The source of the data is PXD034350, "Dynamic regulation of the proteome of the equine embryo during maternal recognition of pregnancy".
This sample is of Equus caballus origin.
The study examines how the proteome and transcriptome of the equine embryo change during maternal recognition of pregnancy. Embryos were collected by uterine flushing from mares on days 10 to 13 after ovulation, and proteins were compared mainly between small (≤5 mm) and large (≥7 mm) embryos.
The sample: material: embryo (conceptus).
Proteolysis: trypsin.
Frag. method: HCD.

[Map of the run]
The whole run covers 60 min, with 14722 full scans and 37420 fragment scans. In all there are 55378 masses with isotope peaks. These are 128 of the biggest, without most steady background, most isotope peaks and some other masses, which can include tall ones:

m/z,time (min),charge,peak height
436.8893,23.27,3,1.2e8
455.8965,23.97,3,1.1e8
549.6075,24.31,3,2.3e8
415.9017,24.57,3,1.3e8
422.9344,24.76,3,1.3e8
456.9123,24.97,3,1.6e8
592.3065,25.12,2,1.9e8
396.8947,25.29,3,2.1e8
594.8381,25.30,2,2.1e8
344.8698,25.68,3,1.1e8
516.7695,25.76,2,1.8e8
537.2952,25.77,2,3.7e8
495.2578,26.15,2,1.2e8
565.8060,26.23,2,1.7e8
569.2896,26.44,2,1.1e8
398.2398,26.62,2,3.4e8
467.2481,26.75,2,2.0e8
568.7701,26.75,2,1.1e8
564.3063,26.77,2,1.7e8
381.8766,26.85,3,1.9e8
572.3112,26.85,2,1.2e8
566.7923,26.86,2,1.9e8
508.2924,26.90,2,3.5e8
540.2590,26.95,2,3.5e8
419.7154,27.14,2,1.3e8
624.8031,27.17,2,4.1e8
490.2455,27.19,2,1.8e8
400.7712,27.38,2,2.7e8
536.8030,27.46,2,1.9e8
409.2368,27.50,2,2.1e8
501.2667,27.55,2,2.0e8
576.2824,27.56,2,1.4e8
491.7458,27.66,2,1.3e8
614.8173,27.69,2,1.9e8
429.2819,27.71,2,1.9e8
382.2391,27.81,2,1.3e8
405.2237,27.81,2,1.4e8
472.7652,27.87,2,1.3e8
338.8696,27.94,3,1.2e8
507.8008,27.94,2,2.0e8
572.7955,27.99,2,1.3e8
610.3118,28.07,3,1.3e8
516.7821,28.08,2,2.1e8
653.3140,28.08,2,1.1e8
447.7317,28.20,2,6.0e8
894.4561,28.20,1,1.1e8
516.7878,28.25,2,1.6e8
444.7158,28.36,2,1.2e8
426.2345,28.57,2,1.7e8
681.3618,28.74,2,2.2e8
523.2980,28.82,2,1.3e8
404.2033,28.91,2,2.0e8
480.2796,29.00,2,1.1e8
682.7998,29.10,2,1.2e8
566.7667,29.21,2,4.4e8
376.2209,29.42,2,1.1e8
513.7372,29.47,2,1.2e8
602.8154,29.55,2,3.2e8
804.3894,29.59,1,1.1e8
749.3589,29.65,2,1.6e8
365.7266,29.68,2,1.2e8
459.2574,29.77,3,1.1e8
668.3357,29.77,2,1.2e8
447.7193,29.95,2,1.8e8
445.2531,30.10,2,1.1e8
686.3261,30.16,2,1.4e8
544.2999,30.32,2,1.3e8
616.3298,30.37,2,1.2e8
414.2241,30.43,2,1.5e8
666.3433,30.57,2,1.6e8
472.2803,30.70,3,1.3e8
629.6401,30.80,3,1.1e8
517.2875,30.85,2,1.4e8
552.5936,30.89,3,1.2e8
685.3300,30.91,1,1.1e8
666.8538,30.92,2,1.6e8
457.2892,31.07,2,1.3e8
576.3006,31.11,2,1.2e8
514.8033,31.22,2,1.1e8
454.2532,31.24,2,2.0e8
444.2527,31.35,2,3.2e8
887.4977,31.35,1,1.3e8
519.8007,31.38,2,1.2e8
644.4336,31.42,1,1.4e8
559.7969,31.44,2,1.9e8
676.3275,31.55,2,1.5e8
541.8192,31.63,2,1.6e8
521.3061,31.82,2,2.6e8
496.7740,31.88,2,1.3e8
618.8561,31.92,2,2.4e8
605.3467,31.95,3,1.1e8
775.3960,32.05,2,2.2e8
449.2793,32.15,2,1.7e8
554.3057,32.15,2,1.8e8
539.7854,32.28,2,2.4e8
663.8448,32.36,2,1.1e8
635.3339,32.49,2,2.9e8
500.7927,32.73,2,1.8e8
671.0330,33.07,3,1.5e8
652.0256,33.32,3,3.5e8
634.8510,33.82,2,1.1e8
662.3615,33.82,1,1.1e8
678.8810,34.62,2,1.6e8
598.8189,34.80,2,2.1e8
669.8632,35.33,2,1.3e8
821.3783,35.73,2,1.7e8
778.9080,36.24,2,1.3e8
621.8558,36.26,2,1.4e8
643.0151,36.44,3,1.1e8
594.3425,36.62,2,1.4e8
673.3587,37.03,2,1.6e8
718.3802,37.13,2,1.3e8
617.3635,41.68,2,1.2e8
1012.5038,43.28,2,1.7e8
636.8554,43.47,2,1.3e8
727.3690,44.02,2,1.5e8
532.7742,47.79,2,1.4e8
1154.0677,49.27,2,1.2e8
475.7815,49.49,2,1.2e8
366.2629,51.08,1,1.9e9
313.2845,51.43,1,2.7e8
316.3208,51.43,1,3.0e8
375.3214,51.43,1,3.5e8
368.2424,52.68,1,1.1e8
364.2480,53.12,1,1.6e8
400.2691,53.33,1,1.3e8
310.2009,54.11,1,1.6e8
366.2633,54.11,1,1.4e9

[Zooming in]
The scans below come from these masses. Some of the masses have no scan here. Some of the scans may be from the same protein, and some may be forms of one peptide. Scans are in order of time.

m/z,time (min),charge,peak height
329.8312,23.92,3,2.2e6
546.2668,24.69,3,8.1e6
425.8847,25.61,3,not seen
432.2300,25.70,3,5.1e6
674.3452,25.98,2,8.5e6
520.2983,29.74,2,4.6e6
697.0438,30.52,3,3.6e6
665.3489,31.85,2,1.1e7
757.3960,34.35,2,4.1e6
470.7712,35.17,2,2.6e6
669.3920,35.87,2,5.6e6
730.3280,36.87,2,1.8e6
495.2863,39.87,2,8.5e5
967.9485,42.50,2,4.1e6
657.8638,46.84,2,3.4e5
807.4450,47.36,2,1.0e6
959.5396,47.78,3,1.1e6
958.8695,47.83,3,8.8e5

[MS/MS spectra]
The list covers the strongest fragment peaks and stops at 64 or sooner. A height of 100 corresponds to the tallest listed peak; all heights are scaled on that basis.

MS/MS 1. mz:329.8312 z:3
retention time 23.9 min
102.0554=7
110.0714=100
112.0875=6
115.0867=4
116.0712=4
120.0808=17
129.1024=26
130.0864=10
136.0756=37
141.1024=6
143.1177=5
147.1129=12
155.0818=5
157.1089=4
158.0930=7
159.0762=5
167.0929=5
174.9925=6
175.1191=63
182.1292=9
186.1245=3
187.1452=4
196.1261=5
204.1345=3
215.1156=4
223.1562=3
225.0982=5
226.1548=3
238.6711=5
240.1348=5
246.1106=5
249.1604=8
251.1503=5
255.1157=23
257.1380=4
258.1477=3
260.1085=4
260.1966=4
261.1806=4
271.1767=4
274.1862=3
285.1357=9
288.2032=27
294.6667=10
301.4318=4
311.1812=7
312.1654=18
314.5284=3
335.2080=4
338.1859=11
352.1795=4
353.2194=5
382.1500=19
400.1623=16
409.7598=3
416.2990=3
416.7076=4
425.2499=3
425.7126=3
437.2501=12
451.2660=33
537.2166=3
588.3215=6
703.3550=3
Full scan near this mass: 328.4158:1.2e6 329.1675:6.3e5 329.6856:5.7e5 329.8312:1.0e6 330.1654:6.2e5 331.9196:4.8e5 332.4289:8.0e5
Peak identities: {"175.1191": "y1", "288.2032": "y2", "451.2660": "y3", "588.3215": "y4", "294.6667": "y4^2", "703.3550": "y5", "352.1795": "y5^2", "425.7126": "y6^2", "285.1357": "b2", "400.1623": "b3", "537.2166": "b4", "157.1089": "y1-H2O", "158.0930": "y1-NH3", "271.1767": "y2-NH3", "416.7076": "y6-H2O^2", "382.1500": "b3-H2O", "260.1085": "b4-H2O^2", "257.1380": "a2", "110.0714": "imm(H)", "112.0875": "imm(R-NH3)", "120.0808": "imm(F)", "136.0756": "imm(Y)"}
Candidate: HFDHYIR [99%]
Protein: Kynurenine--oxoglutarate transaminase 1 (KYAT1, A0A3Q2H247)

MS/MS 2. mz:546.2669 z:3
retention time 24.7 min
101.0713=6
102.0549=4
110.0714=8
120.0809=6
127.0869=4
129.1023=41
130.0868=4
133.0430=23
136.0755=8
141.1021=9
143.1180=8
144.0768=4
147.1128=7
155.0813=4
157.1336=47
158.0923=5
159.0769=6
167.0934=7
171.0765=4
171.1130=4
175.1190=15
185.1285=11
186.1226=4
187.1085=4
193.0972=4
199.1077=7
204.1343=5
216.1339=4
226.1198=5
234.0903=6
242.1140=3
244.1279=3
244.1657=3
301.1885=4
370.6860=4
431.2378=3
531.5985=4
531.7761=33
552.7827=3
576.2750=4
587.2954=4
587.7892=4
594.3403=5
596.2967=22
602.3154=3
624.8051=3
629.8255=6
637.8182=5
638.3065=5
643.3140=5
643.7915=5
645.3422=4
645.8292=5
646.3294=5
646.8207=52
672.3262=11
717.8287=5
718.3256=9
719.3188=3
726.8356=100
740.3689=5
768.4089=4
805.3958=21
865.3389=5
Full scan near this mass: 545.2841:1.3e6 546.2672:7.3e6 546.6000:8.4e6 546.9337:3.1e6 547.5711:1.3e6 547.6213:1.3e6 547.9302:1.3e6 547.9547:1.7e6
Peak identities: {"175.1190": "y1", "431.2378": "y4", "805.3958": "y7", "531.7761": "y9^2", "596.2967": "y10^2", "646.8207": "y11^2", "726.8356": "y12^2", "185.1285": "b2", "158.0923": "y1-NH3", "587.2954": "y10-H2O^2", "587.7892": "y10-NH3^2", "637.8182": "y11-H2O^2", "638.3065": "y11-NH3^2", "717.8287": "y12-H2O^2", "718.3256": "y12-NH3^2", "157.1336": "a2", "101.0713": "imm(Q)", "102.0549": "imm(E)", "133.0430": "imm(C(cam))", "136.0755": "imm(Y)"}
Candidate: ALC(cam)TETRPYNQGAR [99%]
Protein: Methylthioribose-1-phosphate isomerase (MRI1, F7DQY2)

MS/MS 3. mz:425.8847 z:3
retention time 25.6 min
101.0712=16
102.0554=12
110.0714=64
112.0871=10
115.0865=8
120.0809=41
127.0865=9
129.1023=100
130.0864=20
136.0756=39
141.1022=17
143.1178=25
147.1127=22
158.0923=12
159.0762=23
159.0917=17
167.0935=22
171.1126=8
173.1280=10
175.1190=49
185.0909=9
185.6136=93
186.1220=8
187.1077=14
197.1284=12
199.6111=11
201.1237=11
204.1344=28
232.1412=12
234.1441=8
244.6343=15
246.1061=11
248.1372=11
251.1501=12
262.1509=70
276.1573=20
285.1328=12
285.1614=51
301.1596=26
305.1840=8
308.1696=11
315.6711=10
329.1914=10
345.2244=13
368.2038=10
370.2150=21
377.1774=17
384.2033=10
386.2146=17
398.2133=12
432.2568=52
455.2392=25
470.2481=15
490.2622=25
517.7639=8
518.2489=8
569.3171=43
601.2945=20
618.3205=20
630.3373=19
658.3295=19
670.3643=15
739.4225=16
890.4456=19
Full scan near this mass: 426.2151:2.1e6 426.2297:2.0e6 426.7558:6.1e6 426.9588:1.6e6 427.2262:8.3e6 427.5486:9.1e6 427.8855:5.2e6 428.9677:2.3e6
Peak identities: {"175.1190": "y1", "262.1509": "y2", "377.1774": "y3", "490.2622": "y4", "618.3205": "y5", "301.1596": "b3", "398.2133": "b4", "199.6111": "b4^2", "248.1372": "b5^2", "658.3295": "b6", "158.0923": "y1-NH3", "601.2945": "y5-NH3", "630.3373": "a6", "101.0712": "imm(Q)", "112.0871": "imm(R-NH3)", "136.0756": "imm(Y)"}
Candidate: GRSPPYQLDSR [99%]
Protein: Basal cell adhesion molecule (BCAM, A0A9L0SUV9)

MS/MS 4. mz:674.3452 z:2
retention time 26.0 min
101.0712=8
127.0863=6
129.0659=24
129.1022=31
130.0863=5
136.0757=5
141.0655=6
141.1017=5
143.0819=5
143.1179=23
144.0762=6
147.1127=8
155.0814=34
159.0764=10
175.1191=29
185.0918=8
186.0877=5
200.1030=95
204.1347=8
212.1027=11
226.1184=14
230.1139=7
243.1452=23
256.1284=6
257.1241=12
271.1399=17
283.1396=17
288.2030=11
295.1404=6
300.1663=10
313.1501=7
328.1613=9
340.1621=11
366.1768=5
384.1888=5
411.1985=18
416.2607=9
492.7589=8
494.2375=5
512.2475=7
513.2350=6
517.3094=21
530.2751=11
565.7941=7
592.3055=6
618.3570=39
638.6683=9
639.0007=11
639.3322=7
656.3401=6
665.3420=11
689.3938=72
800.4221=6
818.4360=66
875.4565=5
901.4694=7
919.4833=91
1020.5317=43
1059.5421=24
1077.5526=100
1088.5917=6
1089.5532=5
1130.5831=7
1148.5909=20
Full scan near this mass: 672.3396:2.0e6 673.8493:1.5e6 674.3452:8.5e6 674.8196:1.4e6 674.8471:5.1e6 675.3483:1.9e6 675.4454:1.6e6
Peak identities: {"175.1191": "y1", "288.2030": "y2", "416.2607": "y3", "517.3094": "y4", "618.3570": "y5", "689.3938": "y6", "818.4360": "y7", "919.4833": "y8", "1020.5317": "y9", "1077.5526": "y10", "1148.5909": "y11", "129.0659": "b2", "200.1030": "b3", "271.1399": "b4", "328.1613": "b5", "800.4221": "y7-H2O", "901.4694": "y8-H2O", "1059.5421": "y10-H2O", "530.2751": "y10-H2O^2", "1130.5831": "y11-H2O", "565.7941": "y11-H2O^2", "411.1985": "b6-H2O", "512.2475": "b7-H2O", "101.0712": "a2", "243.1452": "a4", "300.1663": "a5", "665.3420": "p-H2O^2", "141.0655": "internal GT-H2O", "143.0819": "internal AA", "159.0764": "internal GT", "212.1027": "internal TQ-H2O", "230.1139": "internal TQ", "257.1241": "internal GAAG"}
Candidate: AGAAGTTEATTQLR [99%]
Protein: Basal cell adhesion molecule (BCAM, A0A9L0SUV9)

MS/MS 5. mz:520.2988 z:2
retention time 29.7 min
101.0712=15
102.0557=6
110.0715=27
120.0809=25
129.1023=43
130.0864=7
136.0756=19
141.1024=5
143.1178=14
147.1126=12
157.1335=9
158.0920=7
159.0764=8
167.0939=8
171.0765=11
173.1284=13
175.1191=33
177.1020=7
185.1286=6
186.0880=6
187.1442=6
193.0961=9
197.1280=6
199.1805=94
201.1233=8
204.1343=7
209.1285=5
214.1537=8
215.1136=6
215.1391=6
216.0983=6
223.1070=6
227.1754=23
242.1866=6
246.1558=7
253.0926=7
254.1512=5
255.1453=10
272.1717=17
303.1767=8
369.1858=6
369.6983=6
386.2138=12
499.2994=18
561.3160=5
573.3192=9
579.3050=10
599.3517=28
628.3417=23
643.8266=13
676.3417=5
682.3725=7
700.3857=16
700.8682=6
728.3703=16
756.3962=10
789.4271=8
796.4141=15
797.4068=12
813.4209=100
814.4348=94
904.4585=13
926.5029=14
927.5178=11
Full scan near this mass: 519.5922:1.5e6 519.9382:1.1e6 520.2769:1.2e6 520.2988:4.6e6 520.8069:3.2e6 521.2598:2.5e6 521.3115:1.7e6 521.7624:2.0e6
Peak identities: {"175.1191": "y1", "272.1717": "y2", "386.2138": "y3", "499.2994": "y4", "628.3417": "y5", "756.3962": "y6", "813.4209": "y7", "926.5029": "y8", "227.1754": "b2", "158.0920": "y1-NH3", "255.1453": "y2-NH3", "369.1858": "y3-NH3", "369.6983": "y6-H2O^2", "199.1805": "a2", "101.0712": "imm(Q)", "102.0557": "imm(E)"}
Candidate: LLGQEINPR [99%]
Protein: Kynurenine--oxoglutarate transaminase 1 (KYAT1, A0A3Q2H247)

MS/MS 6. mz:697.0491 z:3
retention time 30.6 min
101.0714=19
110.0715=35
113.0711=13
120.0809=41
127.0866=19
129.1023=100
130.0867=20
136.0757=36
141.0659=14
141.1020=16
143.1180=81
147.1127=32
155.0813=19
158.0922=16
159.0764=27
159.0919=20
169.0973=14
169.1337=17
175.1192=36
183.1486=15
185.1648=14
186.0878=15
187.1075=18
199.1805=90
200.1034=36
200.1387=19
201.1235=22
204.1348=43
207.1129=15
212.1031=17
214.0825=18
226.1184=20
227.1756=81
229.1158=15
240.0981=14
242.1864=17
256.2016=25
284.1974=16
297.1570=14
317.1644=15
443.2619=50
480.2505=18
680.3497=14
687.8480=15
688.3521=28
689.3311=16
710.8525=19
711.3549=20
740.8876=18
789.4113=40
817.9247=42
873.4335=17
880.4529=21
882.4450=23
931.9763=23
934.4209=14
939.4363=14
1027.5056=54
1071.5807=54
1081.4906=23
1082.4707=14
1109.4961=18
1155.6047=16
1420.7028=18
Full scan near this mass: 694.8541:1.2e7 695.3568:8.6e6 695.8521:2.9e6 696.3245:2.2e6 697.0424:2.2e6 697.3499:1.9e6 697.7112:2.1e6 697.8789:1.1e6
Peak identities: {"147.1127": "y1", "443.2619": "y4", "1027.5056": "y9", "1155.6047": "y10", "740.8876": "y13^2", "789.4113": "y14^2", "817.9247": "y15^2", "882.4450": "y16^2", "931.9763": "y17^2", "227.1756": "b2", "129.1023": "y1-H2O", "130.0867": "y1-NH3", "200.1387": "y2-H2O", "201.1235": "y2-NH3", "873.4335": "y16-H2O^2", "199.1805": "a2", "297.1570": "internal PQA", "101.0714": "imm(Q)"}
Candidate: LLVEGPPEVKPEETQPQAK [90%]
Protein: Basal cell adhesion molecule (BCAM, A0A9L0SUV9)

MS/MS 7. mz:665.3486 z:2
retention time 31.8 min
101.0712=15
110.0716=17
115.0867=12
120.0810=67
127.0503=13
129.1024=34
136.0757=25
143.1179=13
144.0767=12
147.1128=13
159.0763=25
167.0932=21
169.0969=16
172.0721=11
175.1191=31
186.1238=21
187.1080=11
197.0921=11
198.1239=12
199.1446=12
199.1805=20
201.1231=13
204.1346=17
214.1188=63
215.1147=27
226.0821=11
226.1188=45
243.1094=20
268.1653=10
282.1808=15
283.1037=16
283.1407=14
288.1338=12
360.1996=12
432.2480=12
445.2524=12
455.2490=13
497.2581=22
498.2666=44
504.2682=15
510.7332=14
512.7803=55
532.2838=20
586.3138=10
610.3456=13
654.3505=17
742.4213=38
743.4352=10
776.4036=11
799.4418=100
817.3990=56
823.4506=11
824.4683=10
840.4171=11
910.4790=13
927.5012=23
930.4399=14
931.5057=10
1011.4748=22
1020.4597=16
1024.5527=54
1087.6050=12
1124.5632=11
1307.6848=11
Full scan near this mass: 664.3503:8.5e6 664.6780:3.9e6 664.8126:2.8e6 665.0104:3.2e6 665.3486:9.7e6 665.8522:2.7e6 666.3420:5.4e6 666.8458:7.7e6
Peak identities: {"175.1191": "y1", "445.2524": "y4", "532.2838": "y5", "742.4213": "y7", "799.4418": "y8", "927.5012": "y9", "1024.5527": "y10", "512.7803": "y10^2", "586.3138": "y11^2", "159.0763": "b2", "910.4790": "y9-NH3", "455.2490": "y9-H2O^2", "504.2682": "y10-NH3^2", "288.1338": "b3-H2O", "268.1653": "internal GPI", "283.1407": "internal PQG", "101.0712": "imm(Q)", "120.0810": "imm(F)"}
Candidate: ASFPQGPISGVNR [99%]
Protein: Acyl-protein thioesterase 1 (LYPLA1, A0A3Q2I484)

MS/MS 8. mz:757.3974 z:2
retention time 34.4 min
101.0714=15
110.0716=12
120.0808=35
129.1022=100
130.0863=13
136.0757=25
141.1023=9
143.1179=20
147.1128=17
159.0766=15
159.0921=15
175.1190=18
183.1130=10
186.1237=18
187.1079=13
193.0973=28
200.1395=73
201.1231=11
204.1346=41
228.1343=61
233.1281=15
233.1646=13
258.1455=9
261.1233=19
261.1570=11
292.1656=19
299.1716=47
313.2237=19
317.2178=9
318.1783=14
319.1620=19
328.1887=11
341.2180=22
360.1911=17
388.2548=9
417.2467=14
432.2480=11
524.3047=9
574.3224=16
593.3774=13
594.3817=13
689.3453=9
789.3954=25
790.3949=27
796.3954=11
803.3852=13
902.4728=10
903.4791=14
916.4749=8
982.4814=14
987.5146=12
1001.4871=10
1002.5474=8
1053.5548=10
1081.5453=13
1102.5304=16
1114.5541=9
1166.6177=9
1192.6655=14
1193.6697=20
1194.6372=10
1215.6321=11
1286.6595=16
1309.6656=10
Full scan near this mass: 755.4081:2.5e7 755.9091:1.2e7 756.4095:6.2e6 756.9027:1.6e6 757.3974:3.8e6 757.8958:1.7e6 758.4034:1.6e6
Peak identities: {"147.1128": "y1", "388.2548": "y3", "574.3224": "y5", "689.3453": "y6", "803.3852": "y7", "916.4749": "y8", "987.5146": "y9", "1102.5304": "y10", "1215.6321": "y11", "1286.6595": "y12", "228.1343": "b2", "299.1716": "b3", "130.0863": "y1-NH3", "258.1455": "y2-NH3", "129.1022": "a1", "200.1395": "a2", "101.0714": "imm(Q)"}
Candidate: (cam)-VAAIDALNDGELQK [65%]
Protein: Hsc70-interacting protein-like protein (A0A3Q2HLY5), if the peptide is right

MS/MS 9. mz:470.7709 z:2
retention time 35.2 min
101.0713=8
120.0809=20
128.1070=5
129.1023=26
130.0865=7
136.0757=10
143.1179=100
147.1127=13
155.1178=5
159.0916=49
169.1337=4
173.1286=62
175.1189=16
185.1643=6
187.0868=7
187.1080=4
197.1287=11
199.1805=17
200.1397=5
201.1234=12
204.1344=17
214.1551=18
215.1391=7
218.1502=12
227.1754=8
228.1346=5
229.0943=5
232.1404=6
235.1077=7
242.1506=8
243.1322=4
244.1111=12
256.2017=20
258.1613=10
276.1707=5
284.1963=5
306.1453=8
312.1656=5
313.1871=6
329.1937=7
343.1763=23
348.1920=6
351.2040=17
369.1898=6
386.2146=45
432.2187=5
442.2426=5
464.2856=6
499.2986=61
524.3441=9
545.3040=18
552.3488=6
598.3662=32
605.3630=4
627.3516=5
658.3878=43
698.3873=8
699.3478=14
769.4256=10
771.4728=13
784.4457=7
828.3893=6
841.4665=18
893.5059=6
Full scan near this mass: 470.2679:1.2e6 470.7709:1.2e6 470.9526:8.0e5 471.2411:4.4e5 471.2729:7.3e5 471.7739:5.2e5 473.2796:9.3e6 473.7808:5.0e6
Peak identities: {"175.1189": "y1", "232.1404": "y2", "329.1937": "y3", "386.2146": "y4", "499.2986": "y5", "598.3662": "y6", "784.4457": "y7", "841.4665": "y8", "343.1763": "b3", "442.2426": "b4", "312.1656": "y3-NH3", "369.1898": "y4-NH3", "129.1023": "a2", "159.0916": "imm(W)"}
Candidate: VGWVLGPGR [99%]
Protein: Kynurenine--oxoglutarate transaminase 1 (KYAT1, A0A3Q2H247)

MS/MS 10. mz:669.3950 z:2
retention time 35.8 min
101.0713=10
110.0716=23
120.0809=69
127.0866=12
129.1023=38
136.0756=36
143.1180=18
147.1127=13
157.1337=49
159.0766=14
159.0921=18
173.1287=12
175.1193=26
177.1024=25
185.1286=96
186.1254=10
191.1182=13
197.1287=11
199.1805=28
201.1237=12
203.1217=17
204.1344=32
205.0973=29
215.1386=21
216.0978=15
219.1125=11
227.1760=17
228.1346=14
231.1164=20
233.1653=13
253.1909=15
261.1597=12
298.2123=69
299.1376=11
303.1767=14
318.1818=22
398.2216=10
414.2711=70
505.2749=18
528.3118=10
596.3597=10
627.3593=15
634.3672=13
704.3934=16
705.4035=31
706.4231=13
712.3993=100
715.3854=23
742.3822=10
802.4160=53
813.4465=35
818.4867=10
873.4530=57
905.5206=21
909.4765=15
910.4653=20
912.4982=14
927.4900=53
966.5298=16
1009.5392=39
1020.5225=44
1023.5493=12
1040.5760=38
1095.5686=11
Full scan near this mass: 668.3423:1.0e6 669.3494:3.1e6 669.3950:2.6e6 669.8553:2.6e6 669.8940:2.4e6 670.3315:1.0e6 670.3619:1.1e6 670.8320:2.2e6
Peak identities: {"147.1127": "y1", "204.1344": "y2", "414.2711": "y4", "528.3118": "y5", "712.3993": "y7", "813.4465": "y8", "927.4900": "y9", "1040.5760": "y10", "185.1286": "b2", "298.2123": "b3", "129.1023": "y1-H2O", "186.1254": "y2-H2O", "398.2216": "y8-H2O^2", "909.4765": "y9-H2O", "910.4653": "y9-NH3", "1023.5493": "y10-NH3", "157.1337": "a2", "299.1376": "internal PSN"}
Candidate: ALILNTPSNPLGK [99%]
Protein: Kynurenine--oxoglutarate transaminase 1 (KYAT1, A0A3Q2H247)

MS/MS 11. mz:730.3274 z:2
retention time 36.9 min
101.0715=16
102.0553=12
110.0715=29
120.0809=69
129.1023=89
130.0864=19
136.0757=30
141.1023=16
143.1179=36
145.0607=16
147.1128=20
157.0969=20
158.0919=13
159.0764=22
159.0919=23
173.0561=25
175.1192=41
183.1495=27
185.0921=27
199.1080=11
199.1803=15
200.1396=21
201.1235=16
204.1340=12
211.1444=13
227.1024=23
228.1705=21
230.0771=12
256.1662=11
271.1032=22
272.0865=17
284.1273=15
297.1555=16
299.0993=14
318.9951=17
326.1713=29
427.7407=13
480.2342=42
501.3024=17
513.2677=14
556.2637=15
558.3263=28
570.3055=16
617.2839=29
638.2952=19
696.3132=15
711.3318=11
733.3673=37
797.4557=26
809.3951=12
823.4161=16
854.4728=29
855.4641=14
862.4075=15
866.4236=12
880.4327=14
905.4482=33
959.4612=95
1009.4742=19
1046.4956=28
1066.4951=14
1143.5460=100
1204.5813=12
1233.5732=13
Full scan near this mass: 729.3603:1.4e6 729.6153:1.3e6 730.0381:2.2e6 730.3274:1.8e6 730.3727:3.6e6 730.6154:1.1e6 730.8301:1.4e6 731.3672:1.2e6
Peak identities: {"175.1192": "y1", "570.3055": "y4", "733.3673": "y5", "862.4075": "y6", "959.4612": "y7", "480.2342": "y7^2", "1046.4956": "y8", "1143.5460": "y9", "173.0561": "b2", "230.0771": "b3", "158.0919": "y1-NH3", "299.0993": "b4-H2O", "145.0607": "a2", "102.0553": "imm(E)", "120.0809": "imm(F)", "136.0757": "imm(Y)"}
Candidate: GDGSPSPEYTFFR [99%]
Protein: Basal cell adhesion molecule (BCAM, A0A9L0SUV9)

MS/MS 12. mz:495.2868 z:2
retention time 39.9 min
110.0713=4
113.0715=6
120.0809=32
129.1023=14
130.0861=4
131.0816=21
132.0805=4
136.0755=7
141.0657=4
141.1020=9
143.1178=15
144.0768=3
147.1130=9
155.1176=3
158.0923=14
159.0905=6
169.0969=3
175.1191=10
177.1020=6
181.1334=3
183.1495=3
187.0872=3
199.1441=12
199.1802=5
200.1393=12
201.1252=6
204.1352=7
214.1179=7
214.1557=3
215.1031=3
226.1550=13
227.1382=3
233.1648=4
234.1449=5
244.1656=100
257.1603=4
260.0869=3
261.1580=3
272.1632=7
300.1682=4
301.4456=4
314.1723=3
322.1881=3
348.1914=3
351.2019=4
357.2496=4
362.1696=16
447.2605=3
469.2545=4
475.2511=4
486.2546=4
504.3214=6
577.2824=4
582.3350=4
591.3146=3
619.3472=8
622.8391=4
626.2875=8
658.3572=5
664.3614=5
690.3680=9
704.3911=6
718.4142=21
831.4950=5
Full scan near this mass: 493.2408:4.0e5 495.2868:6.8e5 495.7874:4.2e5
Peak identities: {"147.1130": "y1", "244.1656": "y2", "357.2496": "y3", "504.3214": "y4", "619.3472": "y5", "718.4142": "y6", "831.4950": "y7", "272.1632": "b2", "486.2546": "b4", "129.1023": "y1-H2O", "130.0861": "y1-NH3", "226.1550": "y2-H2O", "227.1382": "y2-NH3", "351.2019": "y6-NH3^2", "131.0816": "a1", "215.1031": "internal VD", "233.1648": "internal FL-CO", "261.1580": "internal FL", "362.1696": "internal VDF", "120.0809": "imm(F)"}
Candidate: (cam)-TLVDFLPK [90%]
Protein: Uteroglobin (SCGB1A1, Q8MKG2)

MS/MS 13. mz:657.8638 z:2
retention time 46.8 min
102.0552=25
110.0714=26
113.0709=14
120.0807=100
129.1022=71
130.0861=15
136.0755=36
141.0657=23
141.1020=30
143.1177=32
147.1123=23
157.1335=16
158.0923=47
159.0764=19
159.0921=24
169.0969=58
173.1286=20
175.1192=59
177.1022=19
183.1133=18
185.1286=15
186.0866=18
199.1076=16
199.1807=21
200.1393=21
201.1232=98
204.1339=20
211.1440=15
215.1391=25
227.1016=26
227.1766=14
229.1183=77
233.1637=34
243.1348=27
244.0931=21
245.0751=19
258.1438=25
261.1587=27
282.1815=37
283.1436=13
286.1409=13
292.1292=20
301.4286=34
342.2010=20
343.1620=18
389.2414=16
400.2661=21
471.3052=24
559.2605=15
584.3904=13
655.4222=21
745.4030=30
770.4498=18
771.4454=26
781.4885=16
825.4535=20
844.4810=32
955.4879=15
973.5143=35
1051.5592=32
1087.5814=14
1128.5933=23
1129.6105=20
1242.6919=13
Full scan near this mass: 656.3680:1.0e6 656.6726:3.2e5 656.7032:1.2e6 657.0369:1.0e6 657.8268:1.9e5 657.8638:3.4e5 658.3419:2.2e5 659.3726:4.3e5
Peak identities: {"147.1123": "y1", "389.2414": "y3", "745.4030": "y6", "844.4810": "y7", "973.5143": "y8", "229.1183": "b2", "342.2010": "b3", "129.1022": "y1-H2O", "130.0861": "y1-NH3", "258.1438": "y2-H2O", "201.1232": "a2", "343.1620": "internal VAD(cam)", "102.0552": "imm(E)"}
Candidate: DLLEVAD(cam)ILEK [70%]
Protein: GrpE protein homolog 1, mitochondrial (GRPEL1, A0A9L0SDF9), if the peptide is right

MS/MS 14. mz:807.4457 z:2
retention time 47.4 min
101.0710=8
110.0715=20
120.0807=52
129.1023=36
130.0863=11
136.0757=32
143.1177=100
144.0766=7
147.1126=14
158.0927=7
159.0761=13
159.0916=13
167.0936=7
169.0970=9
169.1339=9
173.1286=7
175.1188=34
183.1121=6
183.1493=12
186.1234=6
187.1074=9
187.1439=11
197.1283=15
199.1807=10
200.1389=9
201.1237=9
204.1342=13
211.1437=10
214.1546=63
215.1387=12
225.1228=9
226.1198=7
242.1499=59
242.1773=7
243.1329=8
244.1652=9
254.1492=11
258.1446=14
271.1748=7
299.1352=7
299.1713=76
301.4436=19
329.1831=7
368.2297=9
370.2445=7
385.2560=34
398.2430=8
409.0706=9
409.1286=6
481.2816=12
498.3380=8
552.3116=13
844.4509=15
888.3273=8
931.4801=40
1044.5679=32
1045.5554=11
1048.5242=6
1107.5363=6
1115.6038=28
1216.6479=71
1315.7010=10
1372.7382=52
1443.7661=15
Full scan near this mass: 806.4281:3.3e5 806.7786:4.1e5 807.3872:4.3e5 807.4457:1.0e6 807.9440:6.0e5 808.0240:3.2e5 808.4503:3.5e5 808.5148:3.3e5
Peak identities: {"175.1188": "y1", "385.2560": "y3", "498.3380": "y4", "844.4509": "y6", "931.4801": "y7", "1044.5679": "y8", "1115.6038": "y9", "1216.6479": "y10", "1372.7382": "y12", "1443.7661": "y13", "242.1499": "b2", "299.1713": "b3", "398.2430": "b4", "158.0927": "y1-NH3", "368.2297": "y3-NH3", "481.2816": "b5-H2O", "552.3116": "b6-H2O", "143.1177": "a1", "214.1546": "a2", "271.1748": "a3", "370.2445": "a4", "173.1286": "internal VT-CO", "183.1121": "internal VT-H2O", "183.1493": "internal LP-CO", "201.1237": "internal VT", "211.1437": "internal LP", "258.1446": "internal GVT", "329.1831": "internal AGVT", "159.0916": "imm(W)"}
Candidate: (cam)-LAGVTALSC(cam)WLPLR [80%]
Protein: Acyl-protein thioesterase 1 (LYPLA1, A0A3Q2I484), if the peptide is right

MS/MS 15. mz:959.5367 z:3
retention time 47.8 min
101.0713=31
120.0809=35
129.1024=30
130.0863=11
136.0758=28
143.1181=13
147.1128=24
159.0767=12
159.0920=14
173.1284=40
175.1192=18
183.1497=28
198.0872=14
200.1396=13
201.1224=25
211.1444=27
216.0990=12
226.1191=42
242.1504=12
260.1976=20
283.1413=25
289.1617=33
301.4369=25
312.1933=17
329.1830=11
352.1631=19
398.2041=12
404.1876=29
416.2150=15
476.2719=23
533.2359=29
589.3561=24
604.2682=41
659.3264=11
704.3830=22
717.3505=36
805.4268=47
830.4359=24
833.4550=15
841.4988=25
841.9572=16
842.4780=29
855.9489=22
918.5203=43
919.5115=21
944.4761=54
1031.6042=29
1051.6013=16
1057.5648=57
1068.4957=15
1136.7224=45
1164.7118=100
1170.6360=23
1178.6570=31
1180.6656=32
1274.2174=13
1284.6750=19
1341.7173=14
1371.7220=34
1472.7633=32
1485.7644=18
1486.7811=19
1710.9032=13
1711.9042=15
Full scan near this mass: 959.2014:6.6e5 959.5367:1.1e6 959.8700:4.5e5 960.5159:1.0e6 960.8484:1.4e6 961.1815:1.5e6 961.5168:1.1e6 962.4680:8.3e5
Peak identities: {"147.1128": "y1", "260.1976": "y2", "476.2719": "y4", "589.3561": "y5", "704.3830": "y6", "805.4268": "y7", "918.5203": "y8", "1031.6042": "y9", "1178.6570": "y10", "1341.7173": "y11", "1485.7644": "y13", "1710.9032": "y15", "855.9489": "y15^2", "1180.6656": "y21^2", "201.1224": "b2", "329.1830": "b3", "416.2150": "b4", "841.4988": "b8", "1164.7118": "b11", "129.1024": "y1-H2O", "130.0863": "y1-NH3", "398.2041": "b4-H2O", "173.1284": "a2", "1136.7224": "a11", "183.1497": "internal PI-CO", "198.0872": "internal QS-H2O", "211.1444": "internal PI", "216.0990": "internal QS", "226.1191": "internal PQ", "242.1504": "internal LQ", "283.1413": "internal PQG", "533.2359": "internal PQGSY", "101.0713": "imm(Q)", "120.0809": "imm(F)", "136.0758": "imm(Y)", "1711.9042": "y15 13C"}
Candidate: SLQSVGLRPIIPQGSYFLITDISELK picked at isotope +2 [99%]
Protein: Kynurenine--oxoglutarate transaminase 1 (KYAT1, A0A3Q2H247)

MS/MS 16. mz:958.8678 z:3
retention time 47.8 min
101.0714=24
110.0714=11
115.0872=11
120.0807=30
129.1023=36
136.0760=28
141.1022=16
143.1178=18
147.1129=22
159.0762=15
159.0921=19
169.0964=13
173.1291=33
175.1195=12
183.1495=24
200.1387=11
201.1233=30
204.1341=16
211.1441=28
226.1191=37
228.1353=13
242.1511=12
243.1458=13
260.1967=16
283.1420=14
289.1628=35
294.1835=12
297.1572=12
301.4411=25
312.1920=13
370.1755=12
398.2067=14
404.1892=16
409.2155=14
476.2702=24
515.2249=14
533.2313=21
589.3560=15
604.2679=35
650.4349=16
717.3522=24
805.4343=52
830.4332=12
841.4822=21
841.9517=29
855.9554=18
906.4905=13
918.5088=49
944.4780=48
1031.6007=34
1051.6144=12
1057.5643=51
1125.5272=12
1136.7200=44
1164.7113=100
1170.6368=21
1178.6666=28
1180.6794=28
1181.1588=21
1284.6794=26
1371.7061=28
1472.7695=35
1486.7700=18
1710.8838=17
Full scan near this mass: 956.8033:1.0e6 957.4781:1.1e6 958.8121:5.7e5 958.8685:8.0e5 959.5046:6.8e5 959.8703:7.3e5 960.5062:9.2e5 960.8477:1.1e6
Peak identities: {"147.1129": "y1", "260.1967": "y2", "476.2702": "y4", "589.3560": "y5", "805.4343": "y7", "918.5088": "y8", "1031.6007": "y9", "1178.6666": "y10", "1710.8838": "y15", "855.9554": "y15^2", "1180.6794": "y21^2", "201.1233": "b2", "841.4822": "b8", "1051.6144": "b10", "1164.7113": "b11", "129.1023": "y1-H2O", "398.2067": "b4-H2O", "173.1291": "a2", "1136.7200": "a11", "283.1420": "internal PQG", "533.2313": "internal PQGSY", "101.0714": "imm(Q)", "120.0807": "imm(F)", "136.0760": "imm(Y)"}
Candidate: SLQSVGLRPIIPQGSYFLITDISELK [99%]
Protein: Kynurenine--oxoglutarate transaminase 1 (KYAT1, A0A3Q2H247)

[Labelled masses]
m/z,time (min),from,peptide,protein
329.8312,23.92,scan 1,HFDHYIR,KYAT1
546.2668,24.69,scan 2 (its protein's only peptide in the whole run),ALC(cam)TETRPYNQGAR,MRI1 (rests on one peptide)
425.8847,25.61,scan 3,GRSPPYQLDSR,BCAM
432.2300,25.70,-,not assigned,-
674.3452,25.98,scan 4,AGAAGTTEATTQLR,BCAM
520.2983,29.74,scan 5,LLGQEINPR,KYAT1
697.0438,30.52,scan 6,LLVEGPPEVKPEETQPQAK,BCAM
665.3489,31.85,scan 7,ASFPQGPISGVNR,LYPLA1
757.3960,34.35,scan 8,(cam)-VAAIDALNDGELQK (uncertain),"Hsc70-interacting protein-like protein (A0A3Q2HLY5), if the peptide is right"
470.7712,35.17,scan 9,VGWVLGPGR,KYAT1
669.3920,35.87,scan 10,ALILNTPSNPLGK,KYAT1
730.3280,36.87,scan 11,GDGSPSPEYTFFR,BCAM
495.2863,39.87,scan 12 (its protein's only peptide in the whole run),(cam)-TLVDFLPK,SCGB1A1 (rests on one peptide)
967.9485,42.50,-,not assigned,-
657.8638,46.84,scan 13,DLLEVAD(cam)ILEK (uncertain),"GRPEL1, if the peptide is right"
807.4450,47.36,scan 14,(cam)-LAGVTALSC(cam)WLPLR (uncertain),"LYPLA1, if the peptide is right"
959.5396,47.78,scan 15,SLQSVGLRPIIPQGSYFLITDISELK picked at isotope +2,KYAT1
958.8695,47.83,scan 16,SLQSVGLRPIIPQGSYFLITDISELK,KYAT1

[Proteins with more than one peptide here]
- Scans 1, 5, 9, 10, 15 and 16: 5 peptides of Kynurenine--oxoglutarate transaminase 1 (KYAT1, A0A3Q2H247). These scans cover residues 185-193, 279-291, 358-366, 425-450 and 494-500 of its 526 residues.
- Scans 3, 4, 6 and 11: 4 peptides of Basal cell adhesion molecule (BCAM, A0A9L0SUV9). These scans cover residues 116-126, 148-161, 312-324 and 461-479 of its 647 residues.